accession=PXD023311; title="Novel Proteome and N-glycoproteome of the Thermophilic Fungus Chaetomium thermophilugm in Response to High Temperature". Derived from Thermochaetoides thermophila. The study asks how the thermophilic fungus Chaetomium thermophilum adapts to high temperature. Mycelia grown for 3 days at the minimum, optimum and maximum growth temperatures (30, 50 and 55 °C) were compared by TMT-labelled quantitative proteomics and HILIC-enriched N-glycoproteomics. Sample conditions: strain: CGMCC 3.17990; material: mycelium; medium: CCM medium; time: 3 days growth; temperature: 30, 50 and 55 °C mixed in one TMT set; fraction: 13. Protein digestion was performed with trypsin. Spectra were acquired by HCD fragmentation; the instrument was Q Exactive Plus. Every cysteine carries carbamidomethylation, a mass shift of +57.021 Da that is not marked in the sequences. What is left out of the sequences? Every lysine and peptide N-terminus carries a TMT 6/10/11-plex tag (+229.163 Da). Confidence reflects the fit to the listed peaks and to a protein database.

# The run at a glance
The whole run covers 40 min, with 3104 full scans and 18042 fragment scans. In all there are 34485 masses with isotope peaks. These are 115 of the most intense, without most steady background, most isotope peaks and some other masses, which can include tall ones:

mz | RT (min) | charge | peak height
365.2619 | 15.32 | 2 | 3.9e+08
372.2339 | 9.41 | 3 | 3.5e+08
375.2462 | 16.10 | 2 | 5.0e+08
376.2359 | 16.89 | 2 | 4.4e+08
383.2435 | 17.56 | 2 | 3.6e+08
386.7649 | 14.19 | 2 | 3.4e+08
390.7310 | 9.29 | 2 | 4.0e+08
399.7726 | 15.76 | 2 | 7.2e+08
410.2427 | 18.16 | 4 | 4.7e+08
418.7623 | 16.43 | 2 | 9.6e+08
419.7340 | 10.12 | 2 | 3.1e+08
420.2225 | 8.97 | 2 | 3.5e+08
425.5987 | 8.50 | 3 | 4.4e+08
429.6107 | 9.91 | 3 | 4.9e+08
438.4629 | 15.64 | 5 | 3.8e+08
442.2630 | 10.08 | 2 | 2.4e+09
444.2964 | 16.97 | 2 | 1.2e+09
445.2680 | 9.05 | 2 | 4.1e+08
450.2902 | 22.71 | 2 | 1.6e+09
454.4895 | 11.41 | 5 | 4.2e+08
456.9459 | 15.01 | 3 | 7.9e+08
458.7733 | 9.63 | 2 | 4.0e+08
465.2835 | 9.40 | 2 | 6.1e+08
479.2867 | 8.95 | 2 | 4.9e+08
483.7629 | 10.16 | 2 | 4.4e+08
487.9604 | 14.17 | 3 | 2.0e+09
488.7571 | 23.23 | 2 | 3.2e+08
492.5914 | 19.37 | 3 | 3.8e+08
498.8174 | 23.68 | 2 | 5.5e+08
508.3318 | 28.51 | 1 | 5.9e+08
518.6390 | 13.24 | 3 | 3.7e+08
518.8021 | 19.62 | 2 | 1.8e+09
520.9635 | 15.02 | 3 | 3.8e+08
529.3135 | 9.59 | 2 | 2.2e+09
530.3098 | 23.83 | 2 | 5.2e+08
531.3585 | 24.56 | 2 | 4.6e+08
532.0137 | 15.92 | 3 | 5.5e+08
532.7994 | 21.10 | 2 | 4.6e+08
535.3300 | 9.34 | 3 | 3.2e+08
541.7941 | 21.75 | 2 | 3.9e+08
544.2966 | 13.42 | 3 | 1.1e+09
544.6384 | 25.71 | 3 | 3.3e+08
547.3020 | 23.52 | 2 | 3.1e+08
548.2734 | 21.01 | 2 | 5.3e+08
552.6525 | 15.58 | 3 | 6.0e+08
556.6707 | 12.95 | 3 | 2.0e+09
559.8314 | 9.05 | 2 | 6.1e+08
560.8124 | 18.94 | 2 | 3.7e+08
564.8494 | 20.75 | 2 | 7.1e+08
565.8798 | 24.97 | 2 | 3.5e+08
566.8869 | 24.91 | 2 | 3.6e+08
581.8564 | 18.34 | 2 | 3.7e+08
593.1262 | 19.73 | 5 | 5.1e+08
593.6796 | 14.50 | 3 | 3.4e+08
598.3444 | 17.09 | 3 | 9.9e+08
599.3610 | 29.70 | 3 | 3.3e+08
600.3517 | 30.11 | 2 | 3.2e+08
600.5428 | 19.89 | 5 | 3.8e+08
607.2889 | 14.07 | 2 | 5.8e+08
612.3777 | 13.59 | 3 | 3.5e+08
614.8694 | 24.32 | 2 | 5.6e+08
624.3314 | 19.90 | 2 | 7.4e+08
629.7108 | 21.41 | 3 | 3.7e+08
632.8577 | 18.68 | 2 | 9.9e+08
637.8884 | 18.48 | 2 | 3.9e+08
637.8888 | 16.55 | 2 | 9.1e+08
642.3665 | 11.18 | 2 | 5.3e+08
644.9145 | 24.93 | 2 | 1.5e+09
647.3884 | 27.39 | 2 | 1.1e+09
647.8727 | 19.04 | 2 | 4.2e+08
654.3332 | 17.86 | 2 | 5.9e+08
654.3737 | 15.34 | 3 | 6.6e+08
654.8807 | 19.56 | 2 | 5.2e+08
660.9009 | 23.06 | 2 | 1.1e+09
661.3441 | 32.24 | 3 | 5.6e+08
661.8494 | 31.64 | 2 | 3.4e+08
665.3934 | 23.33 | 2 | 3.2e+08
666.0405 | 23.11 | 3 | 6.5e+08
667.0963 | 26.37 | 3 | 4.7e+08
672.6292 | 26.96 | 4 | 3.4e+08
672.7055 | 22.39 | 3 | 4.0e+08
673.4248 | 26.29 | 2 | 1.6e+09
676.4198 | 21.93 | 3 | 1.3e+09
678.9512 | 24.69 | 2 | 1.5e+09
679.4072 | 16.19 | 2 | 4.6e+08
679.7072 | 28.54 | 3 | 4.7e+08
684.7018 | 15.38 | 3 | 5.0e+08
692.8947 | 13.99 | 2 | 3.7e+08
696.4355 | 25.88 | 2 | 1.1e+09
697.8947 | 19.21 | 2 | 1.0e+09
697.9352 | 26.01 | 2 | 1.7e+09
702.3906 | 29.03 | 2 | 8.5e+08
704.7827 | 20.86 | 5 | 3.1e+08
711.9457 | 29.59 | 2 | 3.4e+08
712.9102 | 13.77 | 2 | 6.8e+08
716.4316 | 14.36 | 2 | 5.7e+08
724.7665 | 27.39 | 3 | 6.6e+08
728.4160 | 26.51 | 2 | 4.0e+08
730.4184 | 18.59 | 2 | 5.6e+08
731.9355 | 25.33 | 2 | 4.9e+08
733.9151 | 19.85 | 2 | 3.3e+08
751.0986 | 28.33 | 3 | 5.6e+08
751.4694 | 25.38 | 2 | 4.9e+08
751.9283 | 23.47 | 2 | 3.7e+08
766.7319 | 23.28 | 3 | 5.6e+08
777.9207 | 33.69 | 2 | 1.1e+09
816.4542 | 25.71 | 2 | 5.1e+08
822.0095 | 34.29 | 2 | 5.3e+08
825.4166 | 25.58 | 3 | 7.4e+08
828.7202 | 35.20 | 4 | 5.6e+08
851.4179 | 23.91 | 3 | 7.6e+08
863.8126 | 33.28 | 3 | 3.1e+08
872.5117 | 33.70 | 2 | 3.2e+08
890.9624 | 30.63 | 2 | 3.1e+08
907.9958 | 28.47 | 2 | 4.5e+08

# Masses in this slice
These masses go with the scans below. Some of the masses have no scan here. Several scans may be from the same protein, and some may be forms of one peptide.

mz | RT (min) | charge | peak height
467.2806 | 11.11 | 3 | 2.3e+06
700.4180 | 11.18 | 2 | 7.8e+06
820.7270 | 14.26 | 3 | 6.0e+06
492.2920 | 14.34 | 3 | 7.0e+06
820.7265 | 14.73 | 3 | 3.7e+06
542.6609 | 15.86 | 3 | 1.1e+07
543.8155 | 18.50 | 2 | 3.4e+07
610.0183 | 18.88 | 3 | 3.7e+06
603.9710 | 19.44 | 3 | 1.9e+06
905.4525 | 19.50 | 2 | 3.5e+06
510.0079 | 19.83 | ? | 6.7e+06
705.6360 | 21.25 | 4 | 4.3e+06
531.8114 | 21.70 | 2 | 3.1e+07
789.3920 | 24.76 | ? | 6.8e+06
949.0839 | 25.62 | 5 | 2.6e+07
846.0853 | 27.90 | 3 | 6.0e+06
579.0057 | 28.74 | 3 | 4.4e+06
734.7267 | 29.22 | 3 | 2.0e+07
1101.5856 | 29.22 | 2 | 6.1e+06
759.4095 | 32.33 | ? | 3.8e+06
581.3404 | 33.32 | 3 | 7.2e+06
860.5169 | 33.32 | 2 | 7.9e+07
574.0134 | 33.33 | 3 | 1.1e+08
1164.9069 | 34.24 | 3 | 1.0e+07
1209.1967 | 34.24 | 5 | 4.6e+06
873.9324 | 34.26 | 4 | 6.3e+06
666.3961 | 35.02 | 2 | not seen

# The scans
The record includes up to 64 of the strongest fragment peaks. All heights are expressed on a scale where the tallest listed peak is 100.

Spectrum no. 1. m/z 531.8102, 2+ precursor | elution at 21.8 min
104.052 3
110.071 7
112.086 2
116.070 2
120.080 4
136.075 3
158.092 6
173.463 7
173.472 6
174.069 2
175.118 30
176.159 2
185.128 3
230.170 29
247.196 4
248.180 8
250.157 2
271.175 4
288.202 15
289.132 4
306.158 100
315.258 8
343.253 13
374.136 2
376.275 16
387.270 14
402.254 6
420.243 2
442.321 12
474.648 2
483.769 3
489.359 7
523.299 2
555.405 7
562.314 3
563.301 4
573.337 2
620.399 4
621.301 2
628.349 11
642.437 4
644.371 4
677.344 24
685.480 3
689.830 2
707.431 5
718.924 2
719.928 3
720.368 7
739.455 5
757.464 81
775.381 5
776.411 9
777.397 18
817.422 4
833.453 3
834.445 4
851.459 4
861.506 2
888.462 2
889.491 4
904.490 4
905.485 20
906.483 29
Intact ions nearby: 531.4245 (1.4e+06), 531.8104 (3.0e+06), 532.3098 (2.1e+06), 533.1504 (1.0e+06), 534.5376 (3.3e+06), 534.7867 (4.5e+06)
Labelled peaks: 175.118 [y1 +R]; 306.158 [y2 +M]; 621.301 [y5 +LSD]; 720.368 [y6 +V]; 343.253 [b1 +I]; 442.321 [b2 +V]; 555.405 [b3 +L]; 642.437 [b4 +S]; 757.464 [b5 +D]; 158.092 [y1-NH3]; 289.132 [y2-NH3]; 739.455 [b5-H2O]; 315.258 [a1]; 523.299 [p-NH3(2+)]; 104.052 [imm M]; 112.086 [imm R-NH3]; 230.170 [whole tag]
Candidate peptides: {"IVLSDMR": "98%"}

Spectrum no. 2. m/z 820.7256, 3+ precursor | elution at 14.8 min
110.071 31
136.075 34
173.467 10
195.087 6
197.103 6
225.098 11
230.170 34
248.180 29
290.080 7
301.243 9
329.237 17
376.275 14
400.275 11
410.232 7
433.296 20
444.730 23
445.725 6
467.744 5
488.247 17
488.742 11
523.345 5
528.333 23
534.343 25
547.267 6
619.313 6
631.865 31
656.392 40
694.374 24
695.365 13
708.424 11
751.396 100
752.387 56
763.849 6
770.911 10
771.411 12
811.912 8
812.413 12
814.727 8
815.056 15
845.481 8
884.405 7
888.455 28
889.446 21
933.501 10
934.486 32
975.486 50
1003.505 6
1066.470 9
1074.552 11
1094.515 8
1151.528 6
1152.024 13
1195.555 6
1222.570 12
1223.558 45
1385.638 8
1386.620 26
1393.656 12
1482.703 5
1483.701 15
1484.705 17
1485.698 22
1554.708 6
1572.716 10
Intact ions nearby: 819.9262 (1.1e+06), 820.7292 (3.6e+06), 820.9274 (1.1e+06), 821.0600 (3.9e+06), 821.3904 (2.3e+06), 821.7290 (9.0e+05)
Labelled peaks: 376.275 [y1 +K]; 433.296 [y2 +G]; 534.343 [y3 +T]; 694.374 [y4 +C]; 751.396 [y5 +G]; 888.455 [y6 +H]; 444.730 [y6(2+)]; 975.486 [y7 +S]; 488.247 [y7(2+)]; 1074.552 [y8 +V]; 619.313 [y9(2+) +Y]; 763.849 [y11(2+) +CE]; 1066.470 [y16(2+)]; 329.237 [b1 +V]; 400.275 [b2 +A]; 528.333 [b3 +Q]; 656.392 [b4 +Q]; 934.486 [b6 +YN(+0.98)]; 1094.515 [b7 +C]; 1223.558 [b8 +E]; 1386.620 [b9 +Y]; 1485.698 [b10 +V]; 1572.716 [b11 +S]; 1554.708 [b11-H2O]; 301.243 [a1]; 1195.555 [a8]; 814.727 [p-H2O(3+)]; 815.056 [p-NH3(3+)]; 195.087 [internal HG]; 197.103 [internal SH-CO]; 225.098 [internal SH]; 290.080 [internal CE]; 110.071 [imm H]; 136.075 [imm Y]; 230.170 [whole tag]
Candidate peptides: {"VAQQYN(+0.98)CEYVSHGCTGK": "99%"}

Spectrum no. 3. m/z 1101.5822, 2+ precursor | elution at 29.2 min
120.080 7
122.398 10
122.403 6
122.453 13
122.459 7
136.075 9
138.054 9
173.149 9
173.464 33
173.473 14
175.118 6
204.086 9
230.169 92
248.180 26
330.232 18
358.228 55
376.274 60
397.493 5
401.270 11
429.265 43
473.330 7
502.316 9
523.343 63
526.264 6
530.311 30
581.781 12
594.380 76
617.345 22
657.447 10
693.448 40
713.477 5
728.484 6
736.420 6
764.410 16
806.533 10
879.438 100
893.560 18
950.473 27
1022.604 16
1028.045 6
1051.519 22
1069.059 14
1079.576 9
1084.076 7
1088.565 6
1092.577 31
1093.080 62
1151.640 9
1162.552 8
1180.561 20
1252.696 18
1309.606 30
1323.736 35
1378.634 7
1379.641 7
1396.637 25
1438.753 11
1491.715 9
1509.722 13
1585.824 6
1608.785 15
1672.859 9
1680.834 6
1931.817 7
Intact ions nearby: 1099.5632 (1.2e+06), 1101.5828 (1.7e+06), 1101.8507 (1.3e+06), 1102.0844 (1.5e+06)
Labelled peaks: 376.274 [y1 +K]; 523.343 [y2 +F]; 594.380 [y3 +A]; 693.448 [y4 +V]; 806.533 [y5 +I]; 893.560 [y6 +S]; 1022.604 [y7 +E]; 1151.640 [y8 +E]; 1252.696 [y9 +T]; 1323.736 [y10 +A]; 1438.753 [y11 +D]; 1585.824 [y12 +F]; 1672.859 [y13 +S]; 358.228 [b1 +Q]; 429.265 [b2 +A]; 530.311 [b3 +T]; 617.345 [b4 +S]; 764.410 [b5 +F]; 879.438 [b6 +D]; 950.473 [b7 +A]; 1051.519 [b8 +T]; 1180.561 [b9 +E]; 1309.606 [b10 +E]; 1396.637 [b11 +S]; 1509.722 [b12 +I]; 1608.785 [b13 +V]; 1162.552 [b9-H2O]; 1378.634 [b11-H2O]; 1491.715 [b12-H2O]; 330.232 [a1]; 401.270 [a2]; 502.316 [a3]; 736.420 [a5]; 1092.577 [p-H2O(2+)]; 1093.080 [p-NH3(2+)]; 120.080 [imm F]; 230.169 [whole tag]; 1379.641 [b11-H2O+i]
Candidate peptides: {"QATSFDATEESIVAFK": "99%"}

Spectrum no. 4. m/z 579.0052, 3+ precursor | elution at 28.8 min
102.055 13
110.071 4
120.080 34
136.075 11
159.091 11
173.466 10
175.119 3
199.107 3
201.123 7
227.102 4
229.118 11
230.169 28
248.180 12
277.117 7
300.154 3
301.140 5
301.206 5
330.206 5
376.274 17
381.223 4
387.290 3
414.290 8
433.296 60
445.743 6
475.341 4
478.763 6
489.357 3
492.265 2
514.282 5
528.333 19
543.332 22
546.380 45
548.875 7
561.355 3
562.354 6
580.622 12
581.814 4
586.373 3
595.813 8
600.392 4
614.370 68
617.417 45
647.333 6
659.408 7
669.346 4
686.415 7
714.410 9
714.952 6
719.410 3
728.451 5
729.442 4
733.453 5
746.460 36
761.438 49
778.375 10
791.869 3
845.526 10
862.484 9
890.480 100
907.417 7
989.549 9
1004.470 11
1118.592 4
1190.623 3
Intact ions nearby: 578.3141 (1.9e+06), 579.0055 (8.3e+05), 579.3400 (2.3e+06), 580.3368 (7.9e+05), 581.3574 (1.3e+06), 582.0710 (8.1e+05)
Labelled peaks: no assignments
Candidate peptides: no reliable match

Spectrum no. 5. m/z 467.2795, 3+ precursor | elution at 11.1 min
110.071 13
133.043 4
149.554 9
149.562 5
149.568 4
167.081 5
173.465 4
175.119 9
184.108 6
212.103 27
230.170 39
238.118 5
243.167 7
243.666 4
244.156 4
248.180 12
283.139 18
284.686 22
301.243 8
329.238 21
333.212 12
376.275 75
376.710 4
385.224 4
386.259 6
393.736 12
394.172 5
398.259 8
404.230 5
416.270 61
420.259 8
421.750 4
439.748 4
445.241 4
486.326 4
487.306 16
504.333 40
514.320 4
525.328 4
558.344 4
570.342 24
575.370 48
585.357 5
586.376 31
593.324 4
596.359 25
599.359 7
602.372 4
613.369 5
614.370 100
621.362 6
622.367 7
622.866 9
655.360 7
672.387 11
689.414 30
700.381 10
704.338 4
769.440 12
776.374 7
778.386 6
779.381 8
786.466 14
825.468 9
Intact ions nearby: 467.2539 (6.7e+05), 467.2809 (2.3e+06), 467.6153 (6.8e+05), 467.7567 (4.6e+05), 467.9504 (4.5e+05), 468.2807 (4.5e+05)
Labelled peaks: 376.275 [y1 +K]; 504.333 [y2 +Q]; 575.370 [y3 +A]; 689.414 [y4 +N]; 786.466 [y5 +P]; 393.736 [y5(2+)]; 329.238 [b1 +V]; 416.270 [b2 +S]; 614.370 [b4 +PT]; 825.468 [b6 +PN]; 486.326 [y2-H2O]; 487.306 [y2-NH3]; 244.156 [y2-NH3(2+)]; 558.344 [y3-NH3]; 672.387 [y4-NH3]; 769.440 [y5-NH3]; 385.224 [y5-NH3(2+)]; 398.259 [b2-H2O]; 596.359 [b4-H2O]; 301.243 [a1]; 586.376 [a4]; 184.108 [internal PN-CO]; 212.103 [internal PN]; 283.139 [internal PNA]; 230.170 [whole tag]
Candidate peptides: {"VSPTPNAQK": "99%"}

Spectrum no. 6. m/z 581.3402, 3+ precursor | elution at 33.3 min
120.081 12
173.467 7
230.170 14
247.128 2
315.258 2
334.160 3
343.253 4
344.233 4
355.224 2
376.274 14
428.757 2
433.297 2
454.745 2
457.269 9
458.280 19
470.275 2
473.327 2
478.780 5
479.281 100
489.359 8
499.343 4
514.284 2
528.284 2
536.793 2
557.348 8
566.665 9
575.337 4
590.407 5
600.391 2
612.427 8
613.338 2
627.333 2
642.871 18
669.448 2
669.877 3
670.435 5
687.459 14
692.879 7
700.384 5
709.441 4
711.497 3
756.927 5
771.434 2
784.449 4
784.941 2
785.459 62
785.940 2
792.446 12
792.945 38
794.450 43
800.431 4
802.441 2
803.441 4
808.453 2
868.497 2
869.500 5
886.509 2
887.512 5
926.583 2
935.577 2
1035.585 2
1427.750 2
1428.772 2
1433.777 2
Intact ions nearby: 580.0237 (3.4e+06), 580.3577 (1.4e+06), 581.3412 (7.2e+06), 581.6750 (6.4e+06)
Labelled peaks: no assignments
Candidate peptides: no peptide assigned

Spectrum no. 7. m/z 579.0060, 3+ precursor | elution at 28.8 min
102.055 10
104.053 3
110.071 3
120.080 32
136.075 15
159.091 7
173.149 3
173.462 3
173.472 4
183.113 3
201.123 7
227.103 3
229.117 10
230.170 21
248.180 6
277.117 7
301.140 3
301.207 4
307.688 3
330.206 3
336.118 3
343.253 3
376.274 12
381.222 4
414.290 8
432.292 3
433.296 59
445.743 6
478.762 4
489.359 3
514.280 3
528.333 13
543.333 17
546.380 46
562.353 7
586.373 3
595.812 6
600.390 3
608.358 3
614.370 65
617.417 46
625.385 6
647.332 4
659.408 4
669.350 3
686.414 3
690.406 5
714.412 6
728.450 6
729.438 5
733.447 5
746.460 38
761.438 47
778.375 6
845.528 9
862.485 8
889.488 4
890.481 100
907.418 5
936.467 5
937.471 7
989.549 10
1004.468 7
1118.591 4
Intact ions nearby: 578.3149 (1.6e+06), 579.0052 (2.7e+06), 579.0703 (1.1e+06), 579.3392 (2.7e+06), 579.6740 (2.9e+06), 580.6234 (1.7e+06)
Labelled peaks: no assignments
Candidate peptides: unidentified

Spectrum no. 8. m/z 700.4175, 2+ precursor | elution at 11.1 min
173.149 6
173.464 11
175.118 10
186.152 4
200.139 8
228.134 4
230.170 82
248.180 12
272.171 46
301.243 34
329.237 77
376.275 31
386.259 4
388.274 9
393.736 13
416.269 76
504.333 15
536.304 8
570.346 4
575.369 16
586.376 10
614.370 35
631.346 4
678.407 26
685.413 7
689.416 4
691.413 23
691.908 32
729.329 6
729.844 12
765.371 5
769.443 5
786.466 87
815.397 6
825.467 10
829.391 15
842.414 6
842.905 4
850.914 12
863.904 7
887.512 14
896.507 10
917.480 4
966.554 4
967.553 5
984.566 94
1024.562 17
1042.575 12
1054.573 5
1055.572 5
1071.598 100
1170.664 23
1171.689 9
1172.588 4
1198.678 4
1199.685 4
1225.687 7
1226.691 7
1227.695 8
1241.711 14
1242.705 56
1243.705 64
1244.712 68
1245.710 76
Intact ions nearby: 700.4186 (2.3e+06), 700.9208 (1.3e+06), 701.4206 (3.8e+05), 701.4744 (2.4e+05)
The same neutral mass as scan 5, in a different charge state and at about the same time. Shared peaks include scan 5's b4, b6, y1, y2, y3, y4, y5 and y5(2+).
Labelled peaks: 376.275 [y1 +K]; 504.333 [y2 +Q]; 575.369 [y3 +A]; 689.416 [y4 +N]; 786.466 [y5 +P]; 393.736 [y5(2+)]; 887.512 [y6 +T]; 984.566 [y7 +P]; 1071.598 [y8 +S]; 536.304 [y8(2+)]; 329.237 [b1 +V]; 416.269 [b2 +S]; 614.370 [b4 +PT]; 825.467 [b6 +PN]; 896.507 [b7 +A]; 1024.562 [b8 +Q]; 769.443 [y5-NH3]; 966.554 [y7-H2O]; 1054.573 [y8-NH3]; 301.243 [a1]; 388.274 [a2]; 586.376 [a4]; 691.413 [p-H2O(2+)]; 691.908 [p-NH3(2+)]; 230.170 [whole tag]; 967.553 [y7-H2O+i]; 1055.572 [y8-NH3+i]
Candidate peptides: {"VSPTPNAQK": "99%"}

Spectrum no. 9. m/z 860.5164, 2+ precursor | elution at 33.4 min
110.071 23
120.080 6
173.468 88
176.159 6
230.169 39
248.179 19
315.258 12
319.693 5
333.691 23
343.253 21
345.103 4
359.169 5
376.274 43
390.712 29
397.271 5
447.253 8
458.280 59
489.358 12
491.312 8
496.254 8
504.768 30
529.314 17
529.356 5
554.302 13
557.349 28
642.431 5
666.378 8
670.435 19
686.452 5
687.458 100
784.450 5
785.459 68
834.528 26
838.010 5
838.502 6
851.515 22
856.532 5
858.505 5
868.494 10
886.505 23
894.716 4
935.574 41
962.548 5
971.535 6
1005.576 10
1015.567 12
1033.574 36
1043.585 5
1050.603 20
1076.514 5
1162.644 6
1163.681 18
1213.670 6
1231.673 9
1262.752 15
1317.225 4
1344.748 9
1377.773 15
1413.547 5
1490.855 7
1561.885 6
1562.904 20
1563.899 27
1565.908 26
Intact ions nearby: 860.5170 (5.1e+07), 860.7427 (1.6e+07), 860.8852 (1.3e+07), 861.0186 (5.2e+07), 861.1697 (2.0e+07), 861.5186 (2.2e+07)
Labelled peaks: 376.274 [y1 +K]; 489.358 [y2 +I]; 687.458 [y4 +PT]; 834.528 [y5 +F]; 935.574 [y6 +T]; 1050.603 [y7 +D]; 1163.681 [y8 +L]; 1262.752 [y9 +V]; 1377.773 [y10 +D]; 343.253 [b1 +L]; 458.280 [b2 +D]; 557.349 [b3 +V]; 670.435 [b4 +L]; 785.459 [b5 +D]; 886.505 [b6 +T]; 1033.574 [b7 +F]; 1231.673 [b9 +PT]; 1344.748 [b10 +I]; 868.494 [b6-H2O]; 1015.567 [b7-H2O]; 1213.670 [b9-H2O]; 315.258 [a1]; 529.356 [a3]; 858.505 [a6]; 1005.576 [a7]; 851.515 [p-H2O(2+)]; 120.080 [imm F]; 230.169 [whole tag]
Candidate peptides: {"LDVLDTFPTIK": "99%"}

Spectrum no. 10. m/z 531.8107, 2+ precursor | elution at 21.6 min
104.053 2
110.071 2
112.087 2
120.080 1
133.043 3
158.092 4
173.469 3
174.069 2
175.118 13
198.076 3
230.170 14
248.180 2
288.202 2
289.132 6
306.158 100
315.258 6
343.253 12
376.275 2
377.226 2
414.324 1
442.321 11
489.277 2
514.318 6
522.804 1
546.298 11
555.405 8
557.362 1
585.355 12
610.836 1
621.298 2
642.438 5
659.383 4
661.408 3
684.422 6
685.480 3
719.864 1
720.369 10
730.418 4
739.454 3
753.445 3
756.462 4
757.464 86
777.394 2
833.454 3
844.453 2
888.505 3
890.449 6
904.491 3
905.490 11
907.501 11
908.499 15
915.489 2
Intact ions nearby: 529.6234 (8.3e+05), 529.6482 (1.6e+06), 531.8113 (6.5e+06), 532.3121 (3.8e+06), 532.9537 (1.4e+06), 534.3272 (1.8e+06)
Same precursor as scan 1 and at about the same time. Recurring here: scan 1's b2, b3, b4, b5, y1, y2, y5 and y6.
Labelled peaks: 175.118 [y1 +R]; 306.158 [y2 +M]; 621.298 [y5 +LSD]; 720.369 [y6 +V]; 343.253 [b1 +I]; 442.321 [b2 +V]; 555.405 [b3 +L]; 642.438 [b4 +S]; 757.464 [b5 +D]; 888.505 [b6 +M]; 158.092 [y1-NH3]; 289.132 [y2-NH3]; 739.454 [b5-H2O]; 315.258 [a1]; 414.324 [a2]; 522.804 [p-H2O(2+)]; 104.053 [imm M]; 112.087 [imm R-NH3]; 230.170 [whole tag]
Candidate peptides: {"IVLSDMR": "99%"}

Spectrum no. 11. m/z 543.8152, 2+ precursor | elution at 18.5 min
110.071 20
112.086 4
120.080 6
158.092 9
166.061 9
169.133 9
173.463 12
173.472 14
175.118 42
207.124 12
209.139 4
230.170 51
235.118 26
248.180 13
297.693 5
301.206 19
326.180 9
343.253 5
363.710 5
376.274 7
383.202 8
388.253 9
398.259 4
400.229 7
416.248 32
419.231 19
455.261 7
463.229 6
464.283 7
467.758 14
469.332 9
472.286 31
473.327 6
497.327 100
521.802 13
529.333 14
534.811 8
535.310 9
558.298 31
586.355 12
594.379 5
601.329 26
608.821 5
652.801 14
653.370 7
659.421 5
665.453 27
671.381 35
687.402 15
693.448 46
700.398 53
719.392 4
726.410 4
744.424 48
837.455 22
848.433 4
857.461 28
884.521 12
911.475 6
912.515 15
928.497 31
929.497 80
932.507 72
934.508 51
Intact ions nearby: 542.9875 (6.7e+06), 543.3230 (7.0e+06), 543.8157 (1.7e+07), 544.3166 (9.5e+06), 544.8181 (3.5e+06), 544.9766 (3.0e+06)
Labelled peaks: 175.118 [y1 +R]; 400.229 [y4 +GPA]; 558.298 [y6 +GT]; 671.381 [y7 +I]; 416.248 [b1 +W]; 529.333 [b2 +I]; 586.355 [b3 +G]; 687.402 [b4 +T]; 744.424 [b5 +G]; 912.515 [b7 +PA]; 158.092 [y1-NH3]; 326.180 [y3-NH3]; 383.202 [y4-NH3]; 653.370 [y7-H2O]; 726.410 [b5-H2O]; 388.253 [a1]; 884.521 [a7]; 534.811 [p-H2O(2+)]; 112.086 [imm R-NH3]; 230.170 [whole tag]; 535.310 [p-H2O(2+)+i]
Candidate peptides: {"WIGTGPAR": "99%"}
Further peaks fit a co-eluting peptide: APVPVPHVEPLSR (3+), giving 398.259 [b2]; 472.286 [y4]; 497.327 [b3]; 594.379 [b4]; 601.329 [y5]; 693.448 [b5]; 700.398 [y6]; 837.455 [y7]; 934.508 [y8]

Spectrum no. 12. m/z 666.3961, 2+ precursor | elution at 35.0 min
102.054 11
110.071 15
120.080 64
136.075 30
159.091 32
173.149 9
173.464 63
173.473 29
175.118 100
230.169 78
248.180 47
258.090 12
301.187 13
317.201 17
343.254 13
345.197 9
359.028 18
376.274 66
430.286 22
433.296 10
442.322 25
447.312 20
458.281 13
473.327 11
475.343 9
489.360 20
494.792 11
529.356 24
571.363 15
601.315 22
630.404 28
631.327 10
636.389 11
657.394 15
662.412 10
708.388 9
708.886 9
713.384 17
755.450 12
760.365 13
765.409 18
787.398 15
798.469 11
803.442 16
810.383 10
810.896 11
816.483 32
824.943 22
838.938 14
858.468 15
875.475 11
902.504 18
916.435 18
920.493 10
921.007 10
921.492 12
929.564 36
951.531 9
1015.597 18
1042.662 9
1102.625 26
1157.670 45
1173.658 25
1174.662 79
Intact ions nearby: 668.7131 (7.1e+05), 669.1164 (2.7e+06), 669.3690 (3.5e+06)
Labelled peaks: 175.118 [y1 +R]; 803.442 [y6]; 902.504 [y7 +V]; 1015.597 [y8 +L]; 317.201 [b1 +S]; 430.286 [b2 +L]; 529.356 [b3 +V]; 630.404 [b4 +T]; 816.483 [b5 +W]; 929.564 [b6 +L]; 1042.662 [b7 +L]; 1157.670 [b8 +D]; 798.469 [b5-H2O]; 657.394 [p-H2O(2+)]; 159.091 [imm W]; 230.169 [whole tag]
Candidate peptides: {"SLVTWLLDR": "99%"}

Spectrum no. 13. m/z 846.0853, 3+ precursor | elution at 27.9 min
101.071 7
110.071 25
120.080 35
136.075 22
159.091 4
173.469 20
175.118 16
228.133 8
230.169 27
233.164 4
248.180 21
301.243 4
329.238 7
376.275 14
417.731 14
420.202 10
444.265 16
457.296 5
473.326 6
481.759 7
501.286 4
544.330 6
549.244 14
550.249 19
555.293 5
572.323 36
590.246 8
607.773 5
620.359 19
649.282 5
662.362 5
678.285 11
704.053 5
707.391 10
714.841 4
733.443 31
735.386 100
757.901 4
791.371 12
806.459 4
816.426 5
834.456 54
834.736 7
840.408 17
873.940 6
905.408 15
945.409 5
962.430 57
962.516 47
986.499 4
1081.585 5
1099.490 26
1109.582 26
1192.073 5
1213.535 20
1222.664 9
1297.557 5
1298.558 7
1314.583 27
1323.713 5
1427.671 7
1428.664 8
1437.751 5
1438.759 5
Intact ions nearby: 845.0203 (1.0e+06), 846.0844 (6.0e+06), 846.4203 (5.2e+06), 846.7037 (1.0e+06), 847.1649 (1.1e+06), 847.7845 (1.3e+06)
Labelled peaks: 175.118 [y1 +R]; 420.202 [y3 +NM]; 549.244 [y4 +E]; 678.285 [y5 +E]; 791.371 [y6 +L]; 905.408 [y7 +N]; 962.430 [y8 +G]; 1099.490 [y9 +H]; 550.249 [y9(2+)]; 1213.535 [y10 +N]; 1314.583 [y11 +T]; 1427.671 [y12 +L]; 329.238 [b1 +V]; 444.265 [b2 +D]; 501.286 [b3 +G]; 572.323 [b4 +A]; 735.386 [b5 +Y]; 834.456 [b6 +V]; 962.516 [b7 +Q]; 1109.582 [b8 +F]; 1222.664 [b9 +L]; 1323.713 [b10 +T]; 1437.751 [b11 +N]; 816.426 [b13(2+) +HG]; 945.409 [y8-NH3]; 1297.557 [y11-NH3]; 649.282 [y11-NH3(2+)]; 301.243 [a1]; 544.330 [a4]; 707.391 [a5]; 806.459 [a6]; 1081.585 [a8]; 840.408 [p-NH3(3+)]; 228.133 [internal VQ]; 101.071 [imm Q]; 110.071 [imm H]; 120.080 [imm F]; 136.075 [imm Y]; 230.169 [whole tag]; 1298.558 [y11-NH3+i]; 1428.664 [y12+i]; 1438.759 [b11+i]
Candidate peptides: {"VDGAYVQFLTNHGNLEENMR": "99%"}

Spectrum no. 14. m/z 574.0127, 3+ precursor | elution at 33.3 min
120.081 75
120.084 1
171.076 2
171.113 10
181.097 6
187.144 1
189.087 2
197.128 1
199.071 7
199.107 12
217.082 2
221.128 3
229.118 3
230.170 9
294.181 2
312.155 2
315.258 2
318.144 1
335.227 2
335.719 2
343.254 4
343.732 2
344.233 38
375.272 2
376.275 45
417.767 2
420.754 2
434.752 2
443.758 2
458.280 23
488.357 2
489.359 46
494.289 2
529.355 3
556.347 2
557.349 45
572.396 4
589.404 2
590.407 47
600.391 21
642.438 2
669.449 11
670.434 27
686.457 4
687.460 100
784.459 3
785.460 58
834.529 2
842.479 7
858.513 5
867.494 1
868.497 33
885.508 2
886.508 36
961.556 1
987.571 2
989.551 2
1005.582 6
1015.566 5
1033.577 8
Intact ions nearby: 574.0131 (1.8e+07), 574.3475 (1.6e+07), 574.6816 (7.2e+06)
The same neutral mass as scan 9, at another charge and at about the same time. The peaks in common include scan 9's b4, b5, b6, b7, y1, y2, y4 and y5.
Labelled peaks: 376.275 [y1 +K]; 489.359 [y2 +I]; 590.407 [y3 +T]; 687.460 [y4 +P]; 344.233 [y4(2+)]; 834.529 [y5 +F]; 417.767 [y5(2+)]; 343.254 [b1 +L]; 458.280 [b2 +D]; 557.349 [b3 +V]; 670.434 [b4 +L]; 785.460 [b5 +D]; 886.508 [b6 +T]; 1033.577 [b7 +F]; 572.396 [y3-H2O]; 669.449 [y4-H2O]; 335.227 [y4-H2O(2+)]; 335.719 [y4-NH3(2+)]; 868.497 [b6-H2O]; 1015.566 [b7-H2O]; 315.258 [a1]; 529.355 [a3]; 642.438 [a4]; 858.513 [a6]; 1005.582 [a7]; 171.113 [internal PT-CO]; 181.097 [internal PT-H2O]; 189.087 [internal DT-CO]; 199.071 [internal DT-H2O]; 199.107 [internal PT]; 217.082 [internal DT]; 229.118 [internal LD]; 120.081 [imm F]; 230.170 [whole tag]
Candidate peptides: {"LDVLDTFPTIK": "99%"}

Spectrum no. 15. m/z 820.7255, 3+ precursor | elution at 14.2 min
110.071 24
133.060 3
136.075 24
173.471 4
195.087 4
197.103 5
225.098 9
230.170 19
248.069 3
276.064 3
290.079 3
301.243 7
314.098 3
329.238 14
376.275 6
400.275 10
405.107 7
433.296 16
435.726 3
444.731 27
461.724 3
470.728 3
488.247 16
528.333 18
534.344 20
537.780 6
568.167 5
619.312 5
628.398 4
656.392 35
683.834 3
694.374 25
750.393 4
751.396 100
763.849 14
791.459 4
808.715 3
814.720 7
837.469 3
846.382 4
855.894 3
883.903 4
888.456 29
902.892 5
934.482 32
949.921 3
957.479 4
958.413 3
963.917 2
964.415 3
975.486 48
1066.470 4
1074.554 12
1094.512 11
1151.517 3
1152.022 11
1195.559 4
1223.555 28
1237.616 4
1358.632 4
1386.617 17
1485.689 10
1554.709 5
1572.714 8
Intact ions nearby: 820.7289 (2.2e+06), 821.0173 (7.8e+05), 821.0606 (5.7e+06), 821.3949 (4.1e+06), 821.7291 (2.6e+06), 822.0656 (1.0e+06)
Same precursor as scan 2. The peaks in common include that scan's y6, y6(2+), y7, y7(2+), y8, y9(2+), y11(2+) and y16(2+).
Labelled peaks: 376.275 [y1 +K]; 433.296 [y2 +G]; 534.344 [y3 +T]; 694.374 [y4 +C]; 751.396 [y5 +G]; 888.456 [y6 +H]; 444.731 [y6(2+)]; 975.486 [y7 +S]; 488.247 [y7(2+)]; 1074.554 [y8 +V]; 537.780 [y8(2+)]; 1237.616 [y9 +Y]; 619.312 [y9(2+)]; 683.834 [y10(2+) +E]; 763.849 [y11(2+) +C]; 902.892 [y13(2+) +YN(+0.98)]; 1066.470 [y16(2+) +AQQ]; 329.238 [b1 +V]; 400.275 [b2 +A]; 528.333 [b3 +Q]; 656.392 [b4 +Q]; 934.482 [b6 +YN(+0.98)]; 1094.512 [b7 +C]; 1223.555 [b8 +E]; 1386.617 [b9 +Y]; 1485.689 [b10 +V]; 1572.714 [b11 +S]; 883.903 [b13(2+) +HG]; 963.917 [b14(2+) +C]; 435.726 [y6-H2O(2+)]; 957.479 [y7-H2O]; 958.413 [y14-NH3(2+)]; 1554.709 [b11-H2O]; 846.382 [b12-H2O(2+)]; 301.243 [a1]; 628.398 [a4]; 1195.559 [a8]; 814.720 [p-H2O(3+)]; 195.087 [internal HG]; 197.103 [internal SH-CO]; 225.098 [internal SH]; 248.069 [internal N(+0.98)C-CO]; 276.064 [internal N(+0.98)C]; 290.079 [internal CE]; 405.107 [internal N(+0.98)CE]; 568.167 [internal YN(+0.98)CE]; 110.071 [imm H]; 136.075 [imm Y]; 230.170 [whole tag]; 964.415 [b14(2+)+i]
Candidate peptides: {"VAQQYN(+0.98)CEYVSHGCTGK": "99%"}

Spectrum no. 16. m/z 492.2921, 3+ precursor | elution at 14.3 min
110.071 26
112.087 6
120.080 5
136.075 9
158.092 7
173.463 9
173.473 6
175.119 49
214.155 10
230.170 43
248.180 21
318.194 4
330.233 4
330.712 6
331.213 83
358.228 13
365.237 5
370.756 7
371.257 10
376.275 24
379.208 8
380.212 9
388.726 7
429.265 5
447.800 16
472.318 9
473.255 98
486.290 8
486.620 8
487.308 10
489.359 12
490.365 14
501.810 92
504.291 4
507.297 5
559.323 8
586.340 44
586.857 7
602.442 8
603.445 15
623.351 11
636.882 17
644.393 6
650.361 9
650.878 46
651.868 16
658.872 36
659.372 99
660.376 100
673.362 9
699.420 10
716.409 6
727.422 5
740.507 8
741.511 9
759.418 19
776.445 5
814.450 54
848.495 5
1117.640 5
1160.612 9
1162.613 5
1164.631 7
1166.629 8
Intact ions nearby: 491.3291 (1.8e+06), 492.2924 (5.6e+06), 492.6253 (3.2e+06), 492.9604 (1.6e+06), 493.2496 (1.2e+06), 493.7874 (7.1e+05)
Labelled peaks: 175.119 [y1 +R]; 331.213 [y3(2+) +KE]; 776.445 [y4 +D]; 388.726 [y4(2+)]; 501.810 [y6(2+) +LI]; 1117.640 [y7 +D]; 559.323 [y7(2+)]; 358.228 [b1 +Q]; 473.255 [b2 +D]; 586.340 [b3 +L]; 699.420 [b4 +I]; 814.450 [b5 +D]; 650.878 [b7(2+) +KE]; 158.092 [y1-NH3]; 644.393 [y3-NH3]; 759.418 [y4-NH3]; 380.212 [y4-NH3(2+)]; 330.233 [a1]; 486.290 [p-H2O(3+)]; 486.620 [p-NH3(3+)]; 487.308 [internal KE]; 112.087 [imm R-NH3]; 230.170 [whole tag]
Candidate peptides: {"QDLIDKER": "99%"}

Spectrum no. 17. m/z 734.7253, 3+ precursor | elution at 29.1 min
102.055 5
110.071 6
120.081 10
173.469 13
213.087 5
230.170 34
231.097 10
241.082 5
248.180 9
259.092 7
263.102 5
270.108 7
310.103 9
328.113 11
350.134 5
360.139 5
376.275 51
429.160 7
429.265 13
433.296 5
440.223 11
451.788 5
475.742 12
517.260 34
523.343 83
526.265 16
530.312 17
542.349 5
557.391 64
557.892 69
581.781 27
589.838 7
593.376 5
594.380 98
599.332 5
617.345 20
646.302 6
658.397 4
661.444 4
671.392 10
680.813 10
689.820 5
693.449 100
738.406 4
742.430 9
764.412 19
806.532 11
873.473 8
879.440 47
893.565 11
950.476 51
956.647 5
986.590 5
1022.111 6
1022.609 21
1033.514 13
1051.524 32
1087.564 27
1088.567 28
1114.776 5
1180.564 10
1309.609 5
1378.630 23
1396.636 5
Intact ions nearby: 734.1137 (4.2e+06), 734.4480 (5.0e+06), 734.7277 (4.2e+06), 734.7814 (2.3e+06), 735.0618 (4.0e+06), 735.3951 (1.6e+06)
Same neutral mass as scan 3, in a different charge state and at about the same time. Shared peaks include scan 3's b11, y1, y2, y3, y4, y5, y6 and y7.
Labelled peaks: 376.275 [y1 +K]; 523.343 [y2 +F]; 594.380 [y3 +A]; 693.449 [y4 +V]; 806.532 [y5 +I]; 893.565 [y6 +S]; 1022.609 [y7 +E]; 429.265 [b2 +QA]; 530.312 [b3 +T]; 617.345 [b4 +S]; 764.412 [b5 +F]; 879.440 [b6 +D]; 950.476 [b7 +A]; 1051.524 [b8 +T]; 1180.564 [b9 +E]; 1309.609 [b10 +E]; 1396.636 [b11 +S]; 599.332 [b4-H2O]; 1033.514 [b8-H2O]; 1378.630 [b11-H2O]; 213.087 [internal TE-H2O]; 231.097 [internal TE]; 241.082 [internal EE-H2O]; 259.092 [internal EE]; 263.102 [internal FD]; 350.134 [internal SFD]; 360.139 [internal TEE]; 102.055 [imm E]; 120.081 [imm F]; 230.170 [whole tag]
Candidate peptides: {"QATSFDATEESIVAFK": "99%"}

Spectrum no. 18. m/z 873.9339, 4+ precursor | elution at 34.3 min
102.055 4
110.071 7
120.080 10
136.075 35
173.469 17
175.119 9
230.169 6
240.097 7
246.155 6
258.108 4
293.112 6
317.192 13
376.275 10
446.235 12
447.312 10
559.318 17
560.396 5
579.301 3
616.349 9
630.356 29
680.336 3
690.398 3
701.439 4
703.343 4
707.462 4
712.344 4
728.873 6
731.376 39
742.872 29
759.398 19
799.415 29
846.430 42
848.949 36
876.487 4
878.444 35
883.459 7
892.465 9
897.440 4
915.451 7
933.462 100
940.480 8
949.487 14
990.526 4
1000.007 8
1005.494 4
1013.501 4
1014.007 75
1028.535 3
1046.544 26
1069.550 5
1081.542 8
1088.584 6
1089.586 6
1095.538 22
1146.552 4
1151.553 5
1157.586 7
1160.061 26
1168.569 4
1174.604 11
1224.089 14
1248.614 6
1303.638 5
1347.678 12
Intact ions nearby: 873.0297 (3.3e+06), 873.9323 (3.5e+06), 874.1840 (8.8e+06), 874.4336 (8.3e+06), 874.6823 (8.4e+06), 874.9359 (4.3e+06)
Labelled peaks: 175.119 [y1 +R]; 246.155 [y2 +A]; 317.192 [y3 +A]; 446.235 [y4 +E]; 559.318 [y5 +L]; 630.356 [y6 +A]; 759.398 [y7 +E]; 846.430 [y8 +S]; 933.462 [y9 +S]; 1046.544 [y10 +L]; 1174.604 [y11 +Q]; 1303.638 [y12 +E]; 616.349 [b4]; 731.376 [b5 +D]; 878.444 [b6 +F]; 1088.584 [b8 +PL]; 1248.614 [b9 +C]; 1347.678 [b10 +V]; 742.872 [b11(2+) +H]; 799.415 [b12(2+) +L]; 848.949 [b13(2+) +V]; 892.465 [b14(2+) +S]; 949.487 [b15(2+) +N]; 1014.007 [b16(2+) +E]; 1095.538 [b17(2+) +Y]; 1160.061 [b18(2+) +E]; 1224.089 [b19(2+) +Q]; 915.451 [y9-H2O]; 1028.535 [y10-H2O]; 1157.586 [y11-NH3]; 883.459 [b14-H2O(2+)]; 940.480 [b15-H2O(2+)]; 1005.494 [b16-NH3(2+)]; 1151.553 [b18-NH3(2+)]; 240.097 [internal EQ-H2O]; 258.108 [internal EQ]; 293.112 [internal EY]; 102.055 [imm E]; 110.071 [imm H]; 120.080 [imm F]; 136.075 [imm Y]; 230.169 [whole tag]; 1089.586 [b8+i]
Candidate peptides: {"ATVDDFPLCVHLVSNEYEQLSSEALEAAR": "99%"}

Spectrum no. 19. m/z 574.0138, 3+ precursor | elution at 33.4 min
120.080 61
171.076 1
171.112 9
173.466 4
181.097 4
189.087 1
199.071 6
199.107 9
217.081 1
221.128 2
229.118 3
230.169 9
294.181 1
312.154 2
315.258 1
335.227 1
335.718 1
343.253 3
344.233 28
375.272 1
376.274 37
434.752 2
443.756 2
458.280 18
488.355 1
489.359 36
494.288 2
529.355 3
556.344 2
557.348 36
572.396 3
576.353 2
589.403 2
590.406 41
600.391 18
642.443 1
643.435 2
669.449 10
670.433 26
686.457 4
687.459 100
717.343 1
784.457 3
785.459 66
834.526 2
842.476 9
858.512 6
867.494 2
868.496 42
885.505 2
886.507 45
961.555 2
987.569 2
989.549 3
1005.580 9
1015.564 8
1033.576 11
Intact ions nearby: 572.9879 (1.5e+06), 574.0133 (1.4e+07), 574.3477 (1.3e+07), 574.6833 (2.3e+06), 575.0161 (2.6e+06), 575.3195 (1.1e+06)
The same neutral mass as scan 9, in a different charge state and at about the same time. Shared peaks include that scan's b4, b5, b6, b7, y1, y2, y4 and y5.
Labelled peaks: 376.274 [y1 +K]; 489.359 [y2 +I]; 590.406 [y3 +T]; 687.459 [y4 +P]; 344.233 [y4(2+)]; 834.526 [y5 +F]; 343.253 [b1 +L]; 458.280 [b2 +D]; 557.348 [b3 +V]; 670.433 [b4 +L]; 785.459 [b5 +D]; 886.507 [b6 +T]; 1033.576 [b7 +F]; 572.396 [y3-H2O]; 669.449 [y4-H2O]; 335.227 [y4-H2O(2+)]; 335.718 [y4-NH3(2+)]; 868.496 [b6-H2O]; 1015.564 [b7-H2O]; 315.258 [a1]; 529.355 [a3]; 858.512 [a6]; 1005.580 [a7]; 171.112 [internal PT-CO]; 181.097 [internal PT-H2O]; 189.087 [internal DT-CO]; 199.071 [internal DT-H2O]; 199.107 [internal PT]; 217.081 [internal DT]; 229.118 [internal LD]; 120.080 [imm F]; 230.169 [whole tag]
Candidate peptides: {"LDVLDTFPTIK": "99%"}

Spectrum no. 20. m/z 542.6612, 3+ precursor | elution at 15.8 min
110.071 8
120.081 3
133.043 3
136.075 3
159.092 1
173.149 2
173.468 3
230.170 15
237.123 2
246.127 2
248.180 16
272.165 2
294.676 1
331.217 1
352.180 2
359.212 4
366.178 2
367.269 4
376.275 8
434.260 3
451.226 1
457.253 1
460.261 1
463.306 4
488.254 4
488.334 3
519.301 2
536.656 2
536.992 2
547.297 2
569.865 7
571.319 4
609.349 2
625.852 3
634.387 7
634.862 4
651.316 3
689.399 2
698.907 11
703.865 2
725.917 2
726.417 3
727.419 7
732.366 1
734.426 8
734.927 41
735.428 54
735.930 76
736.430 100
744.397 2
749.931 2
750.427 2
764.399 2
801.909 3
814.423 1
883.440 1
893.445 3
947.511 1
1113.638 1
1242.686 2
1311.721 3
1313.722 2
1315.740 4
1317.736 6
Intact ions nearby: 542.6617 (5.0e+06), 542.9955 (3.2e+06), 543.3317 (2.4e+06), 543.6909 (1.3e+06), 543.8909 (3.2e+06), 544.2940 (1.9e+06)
Labelled peaks: 376.275 [y1 +K]; 367.269 [y2(2+) +K]; 488.334 [y4(2+) +LE]; 569.865 [y5(2+) +Y]; 634.387 [y6(2+) +E]; 359.212 [b1 +E]; 488.254 [b2 +E]; 651.316 [b3 +Y]; 764.399 [b4 +L]; 893.445 [b5 +E]; 625.852 [b6(2+) +K]; 331.217 [a1]; 460.261 [a2]; 536.656 [p-H2O(3+)]; 536.992 [p-NH3(3+)]; 136.075 [imm Y]; 230.170 [whole tag]
Candidate peptides: {"EEYLEKK": "90%"}

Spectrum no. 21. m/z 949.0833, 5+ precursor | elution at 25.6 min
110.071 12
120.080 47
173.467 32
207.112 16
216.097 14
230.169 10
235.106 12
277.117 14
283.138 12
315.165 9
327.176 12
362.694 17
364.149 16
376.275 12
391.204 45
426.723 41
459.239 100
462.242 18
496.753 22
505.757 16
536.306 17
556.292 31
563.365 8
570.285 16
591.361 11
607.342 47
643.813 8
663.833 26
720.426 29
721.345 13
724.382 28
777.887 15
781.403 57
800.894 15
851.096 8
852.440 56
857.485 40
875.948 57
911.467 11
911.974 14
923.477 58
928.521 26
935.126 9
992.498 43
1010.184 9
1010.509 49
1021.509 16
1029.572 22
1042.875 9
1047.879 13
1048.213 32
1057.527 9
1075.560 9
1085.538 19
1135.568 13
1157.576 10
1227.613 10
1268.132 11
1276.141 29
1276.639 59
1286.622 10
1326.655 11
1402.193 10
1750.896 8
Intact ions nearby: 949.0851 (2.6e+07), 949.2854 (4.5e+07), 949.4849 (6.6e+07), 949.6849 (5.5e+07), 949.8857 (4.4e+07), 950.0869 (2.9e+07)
Labelled peaks: no assignments
Candidate peptides: no peptide assigned

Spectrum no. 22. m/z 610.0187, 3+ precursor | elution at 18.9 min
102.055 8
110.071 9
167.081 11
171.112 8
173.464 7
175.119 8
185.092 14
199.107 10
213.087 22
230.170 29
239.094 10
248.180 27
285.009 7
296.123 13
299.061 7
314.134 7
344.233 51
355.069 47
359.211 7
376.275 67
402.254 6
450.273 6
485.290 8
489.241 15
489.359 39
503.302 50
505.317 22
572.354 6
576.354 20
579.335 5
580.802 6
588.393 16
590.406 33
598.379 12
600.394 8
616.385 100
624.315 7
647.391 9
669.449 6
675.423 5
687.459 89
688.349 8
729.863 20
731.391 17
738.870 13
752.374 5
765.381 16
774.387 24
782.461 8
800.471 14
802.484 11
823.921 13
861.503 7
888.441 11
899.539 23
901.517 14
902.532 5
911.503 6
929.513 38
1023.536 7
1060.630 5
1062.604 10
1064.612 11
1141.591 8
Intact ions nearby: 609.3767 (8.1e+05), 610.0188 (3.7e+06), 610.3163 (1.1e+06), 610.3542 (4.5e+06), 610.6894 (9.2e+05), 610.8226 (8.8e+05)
Labelled peaks: 376.275 [y1 +K]; 489.359 [y2 +I]; 590.406 [y3 +T]; 687.459 [y4 +P]; 344.233 [y4(2+)]; 802.484 [y5 +D]; 899.539 [y6 +P]; 450.273 [y6(2+)]; 402.254 [b2 +AT]; 503.302 [b3 +T]; 616.385 [b4 +I]; 800.471 [b6 +PS]; 929.513 [b7 +E]; 1141.591 [b9 +PD]; 669.449 [y4-H2O]; 485.290 [b3-H2O]; 598.379 [b4-H2O]; 782.461 [b6-H2O]; 911.503 [b7-H2O]; 588.393 [a4]; 901.517 [a7]; 167.081 [internal PS-H2O]; 171.112 [internal PT-CO]; 185.092 [internal PS]; 199.107 [internal PT]; 213.087 [internal PD]; 296.123 [internal PSE-H2O]; 314.134 [internal PSE]; 102.055 [imm E]; 230.170 [whole tag]
Candidate peptides: {"ATTIPSEPDPTIK": "99%"}

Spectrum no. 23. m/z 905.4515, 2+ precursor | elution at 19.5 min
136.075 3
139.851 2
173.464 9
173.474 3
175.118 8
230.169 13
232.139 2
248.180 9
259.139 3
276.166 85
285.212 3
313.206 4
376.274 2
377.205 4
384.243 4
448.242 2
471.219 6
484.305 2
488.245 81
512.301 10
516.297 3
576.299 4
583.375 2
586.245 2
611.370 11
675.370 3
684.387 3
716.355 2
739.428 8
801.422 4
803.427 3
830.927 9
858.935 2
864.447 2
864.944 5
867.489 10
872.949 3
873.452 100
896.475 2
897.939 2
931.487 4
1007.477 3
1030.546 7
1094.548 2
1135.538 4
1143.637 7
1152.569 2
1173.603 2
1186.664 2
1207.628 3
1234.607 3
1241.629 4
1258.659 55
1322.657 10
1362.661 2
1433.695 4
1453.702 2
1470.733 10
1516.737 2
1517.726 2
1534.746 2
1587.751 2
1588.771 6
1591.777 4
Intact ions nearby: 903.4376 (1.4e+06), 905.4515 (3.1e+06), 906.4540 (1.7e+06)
Labelled peaks: 175.118 [y1 +R]; 276.166 [y2 +T]; 488.245 [y4 +PD]; 716.355 [y6 +LD]; 1007.477 [y8 +QY]; 1135.538 [y9 +Q]; 1234.607 [y10 +V]; 1362.661 [y11 +Q]; 1433.695 [y12 +A]; 377.205 [b1 +M(+15.99)]; 448.242 [b2 +A]; 576.299 [b3 +Q]; 675.370 [b4 +V]; 803.427 [b5 +Q]; 931.487 [b6 +Q]; 1094.548 [b7 +Y]; 1207.628 [b8 +L]; 1322.657 [b9 +D]; 1534.746 [b11 +PD]; 259.139 [y2-NH3]; 471.219 [y4-NH3]; 586.245 [y5-NH3]; 384.243 [b2-CH4SO]; 512.301 [b3-CH4SO]; 611.370 [b4-CH4SO]; 739.428 [b5-CH4SO]; 867.489 [b6-CH4SO]; 1030.546 [b7-CH4SO]; 1143.637 [b8-CH4SO]; 1258.659 [b9-CH4SO]; 1470.733 [b11-CH4SO]; 1516.737 [b11-H2O]; 873.452 [p-CH4SO(2+)]; 136.075 [imm Y]; 230.169 [whole tag]
Candidate peptides: {"M(+15.99)AQVQQYLDPDTR": "99%"}

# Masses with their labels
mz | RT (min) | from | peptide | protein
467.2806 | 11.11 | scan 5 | VSPTPNAQK | Argininosuccinate synthase (G0S254)
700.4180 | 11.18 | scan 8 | VSPTPNAQK | Argininosuccinate synthase (G0S254)
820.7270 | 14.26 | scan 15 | VAQQYN(+0.98)CEYVSHGCTGK | Argininosuccinate synthase (G0S254)
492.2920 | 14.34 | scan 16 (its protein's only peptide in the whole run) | QDLIDKER | Geranylgeranyl transferase type-2 subunit beta (G0SCH8) (rests on one peptide)
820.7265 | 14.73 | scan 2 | VAQQYN(+0.98)CEYVSHGCTGK | Argininosuccinate synthase (G0S254)
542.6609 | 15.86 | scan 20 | EEYLEKK | 60S ribosomal protein L10-like protein (G0SEI1)
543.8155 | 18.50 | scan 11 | WIGTGPAR | Adenylosuccinate synthetase (G0S6I0)
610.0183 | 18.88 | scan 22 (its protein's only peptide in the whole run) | ATTIPSEPDPTIK | UAS domain-containing protein (G0S0Y2) (rests on one peptide)
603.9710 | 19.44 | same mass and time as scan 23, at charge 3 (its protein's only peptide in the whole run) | M(+15.99)AQVQQYLDPDTR | BAR domain-containing protein (G0SH76) (rests on one peptide)
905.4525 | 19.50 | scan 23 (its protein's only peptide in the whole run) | M(+15.99)AQVQQYLDPDTR | BAR domain-containing protein (G0SH76) (rests on one peptide)
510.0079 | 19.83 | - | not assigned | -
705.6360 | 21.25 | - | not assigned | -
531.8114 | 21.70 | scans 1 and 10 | IVLSDMR | Replication protein A subunit (G0SDH1)
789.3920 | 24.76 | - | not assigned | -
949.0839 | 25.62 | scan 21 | not assigned | -
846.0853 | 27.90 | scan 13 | VDGAYVQFLTNHGNLEENMR | 60S ribosomal protein L10-like protein (G0SEI1)
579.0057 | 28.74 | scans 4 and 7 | not assigned | -
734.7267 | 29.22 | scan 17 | QATSFDATEESIVAFK | Replication protein A subunit (G0SDH1)
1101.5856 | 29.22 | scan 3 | QATSFDATEESIVAFK | Replication protein A subunit (G0SDH1)
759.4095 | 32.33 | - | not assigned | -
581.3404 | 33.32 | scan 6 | not assigned | -
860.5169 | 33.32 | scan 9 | LDVLDTFPTIK | Adenylosuccinate synthetase (G0S6I0)
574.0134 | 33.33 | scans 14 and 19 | LDVLDTFPTIK | Adenylosuccinate synthetase (G0S6I0)
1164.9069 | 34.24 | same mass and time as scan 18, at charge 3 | ATVDDFPLCVHLVSNEYEQLSSEALEAAR | 60S ribosomal protein L10-like protein (G0SEI1)
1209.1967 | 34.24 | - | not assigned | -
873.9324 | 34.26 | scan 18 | ATVDDFPLCVHLVSNEYEQLSSEALEAAR | 60S ribosomal protein L10-like protein (G0SEI1)
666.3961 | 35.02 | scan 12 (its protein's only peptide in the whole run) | SLVTWLLDR | Beta-catenin-like protein 1 N-terminal domain-containing protein (G0S9E3) (rests on one peptide)

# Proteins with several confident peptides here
- Scans 1, 3, 10 and 17: 2 peptides of Replication protein A subunit (CTHT_0051760, G0SDH1, Chaetomium thermophilum). These scans cover residues 56-62 and 364-379 of its 617 residues.
- Scans 2, 5, 8 and 15: 2 peptides of Argininosuccinate synthase (CTHT_0016030, G0S254, Chaetomium thermophilum). These scans cover residues 130-146 and 544-552 of its 981 residues.
- Scans 9, 11, 14 and 19: 2 peptides of Adenylosuccinate synthetase (CTHT_0026290, G0S6I0, Chaetomium thermophilum). These scans cover residues 329-339 and 410-417 of its 423 residues.
- Scans 13, 18 and 20: 3 peptides of 60S ribosomal protein L10-like protein (CTHT_0063830, G0SEI1, Chaetomium thermophilum). These scans cover residues 41-69, 179-185 and 192-211 of its 219 residues.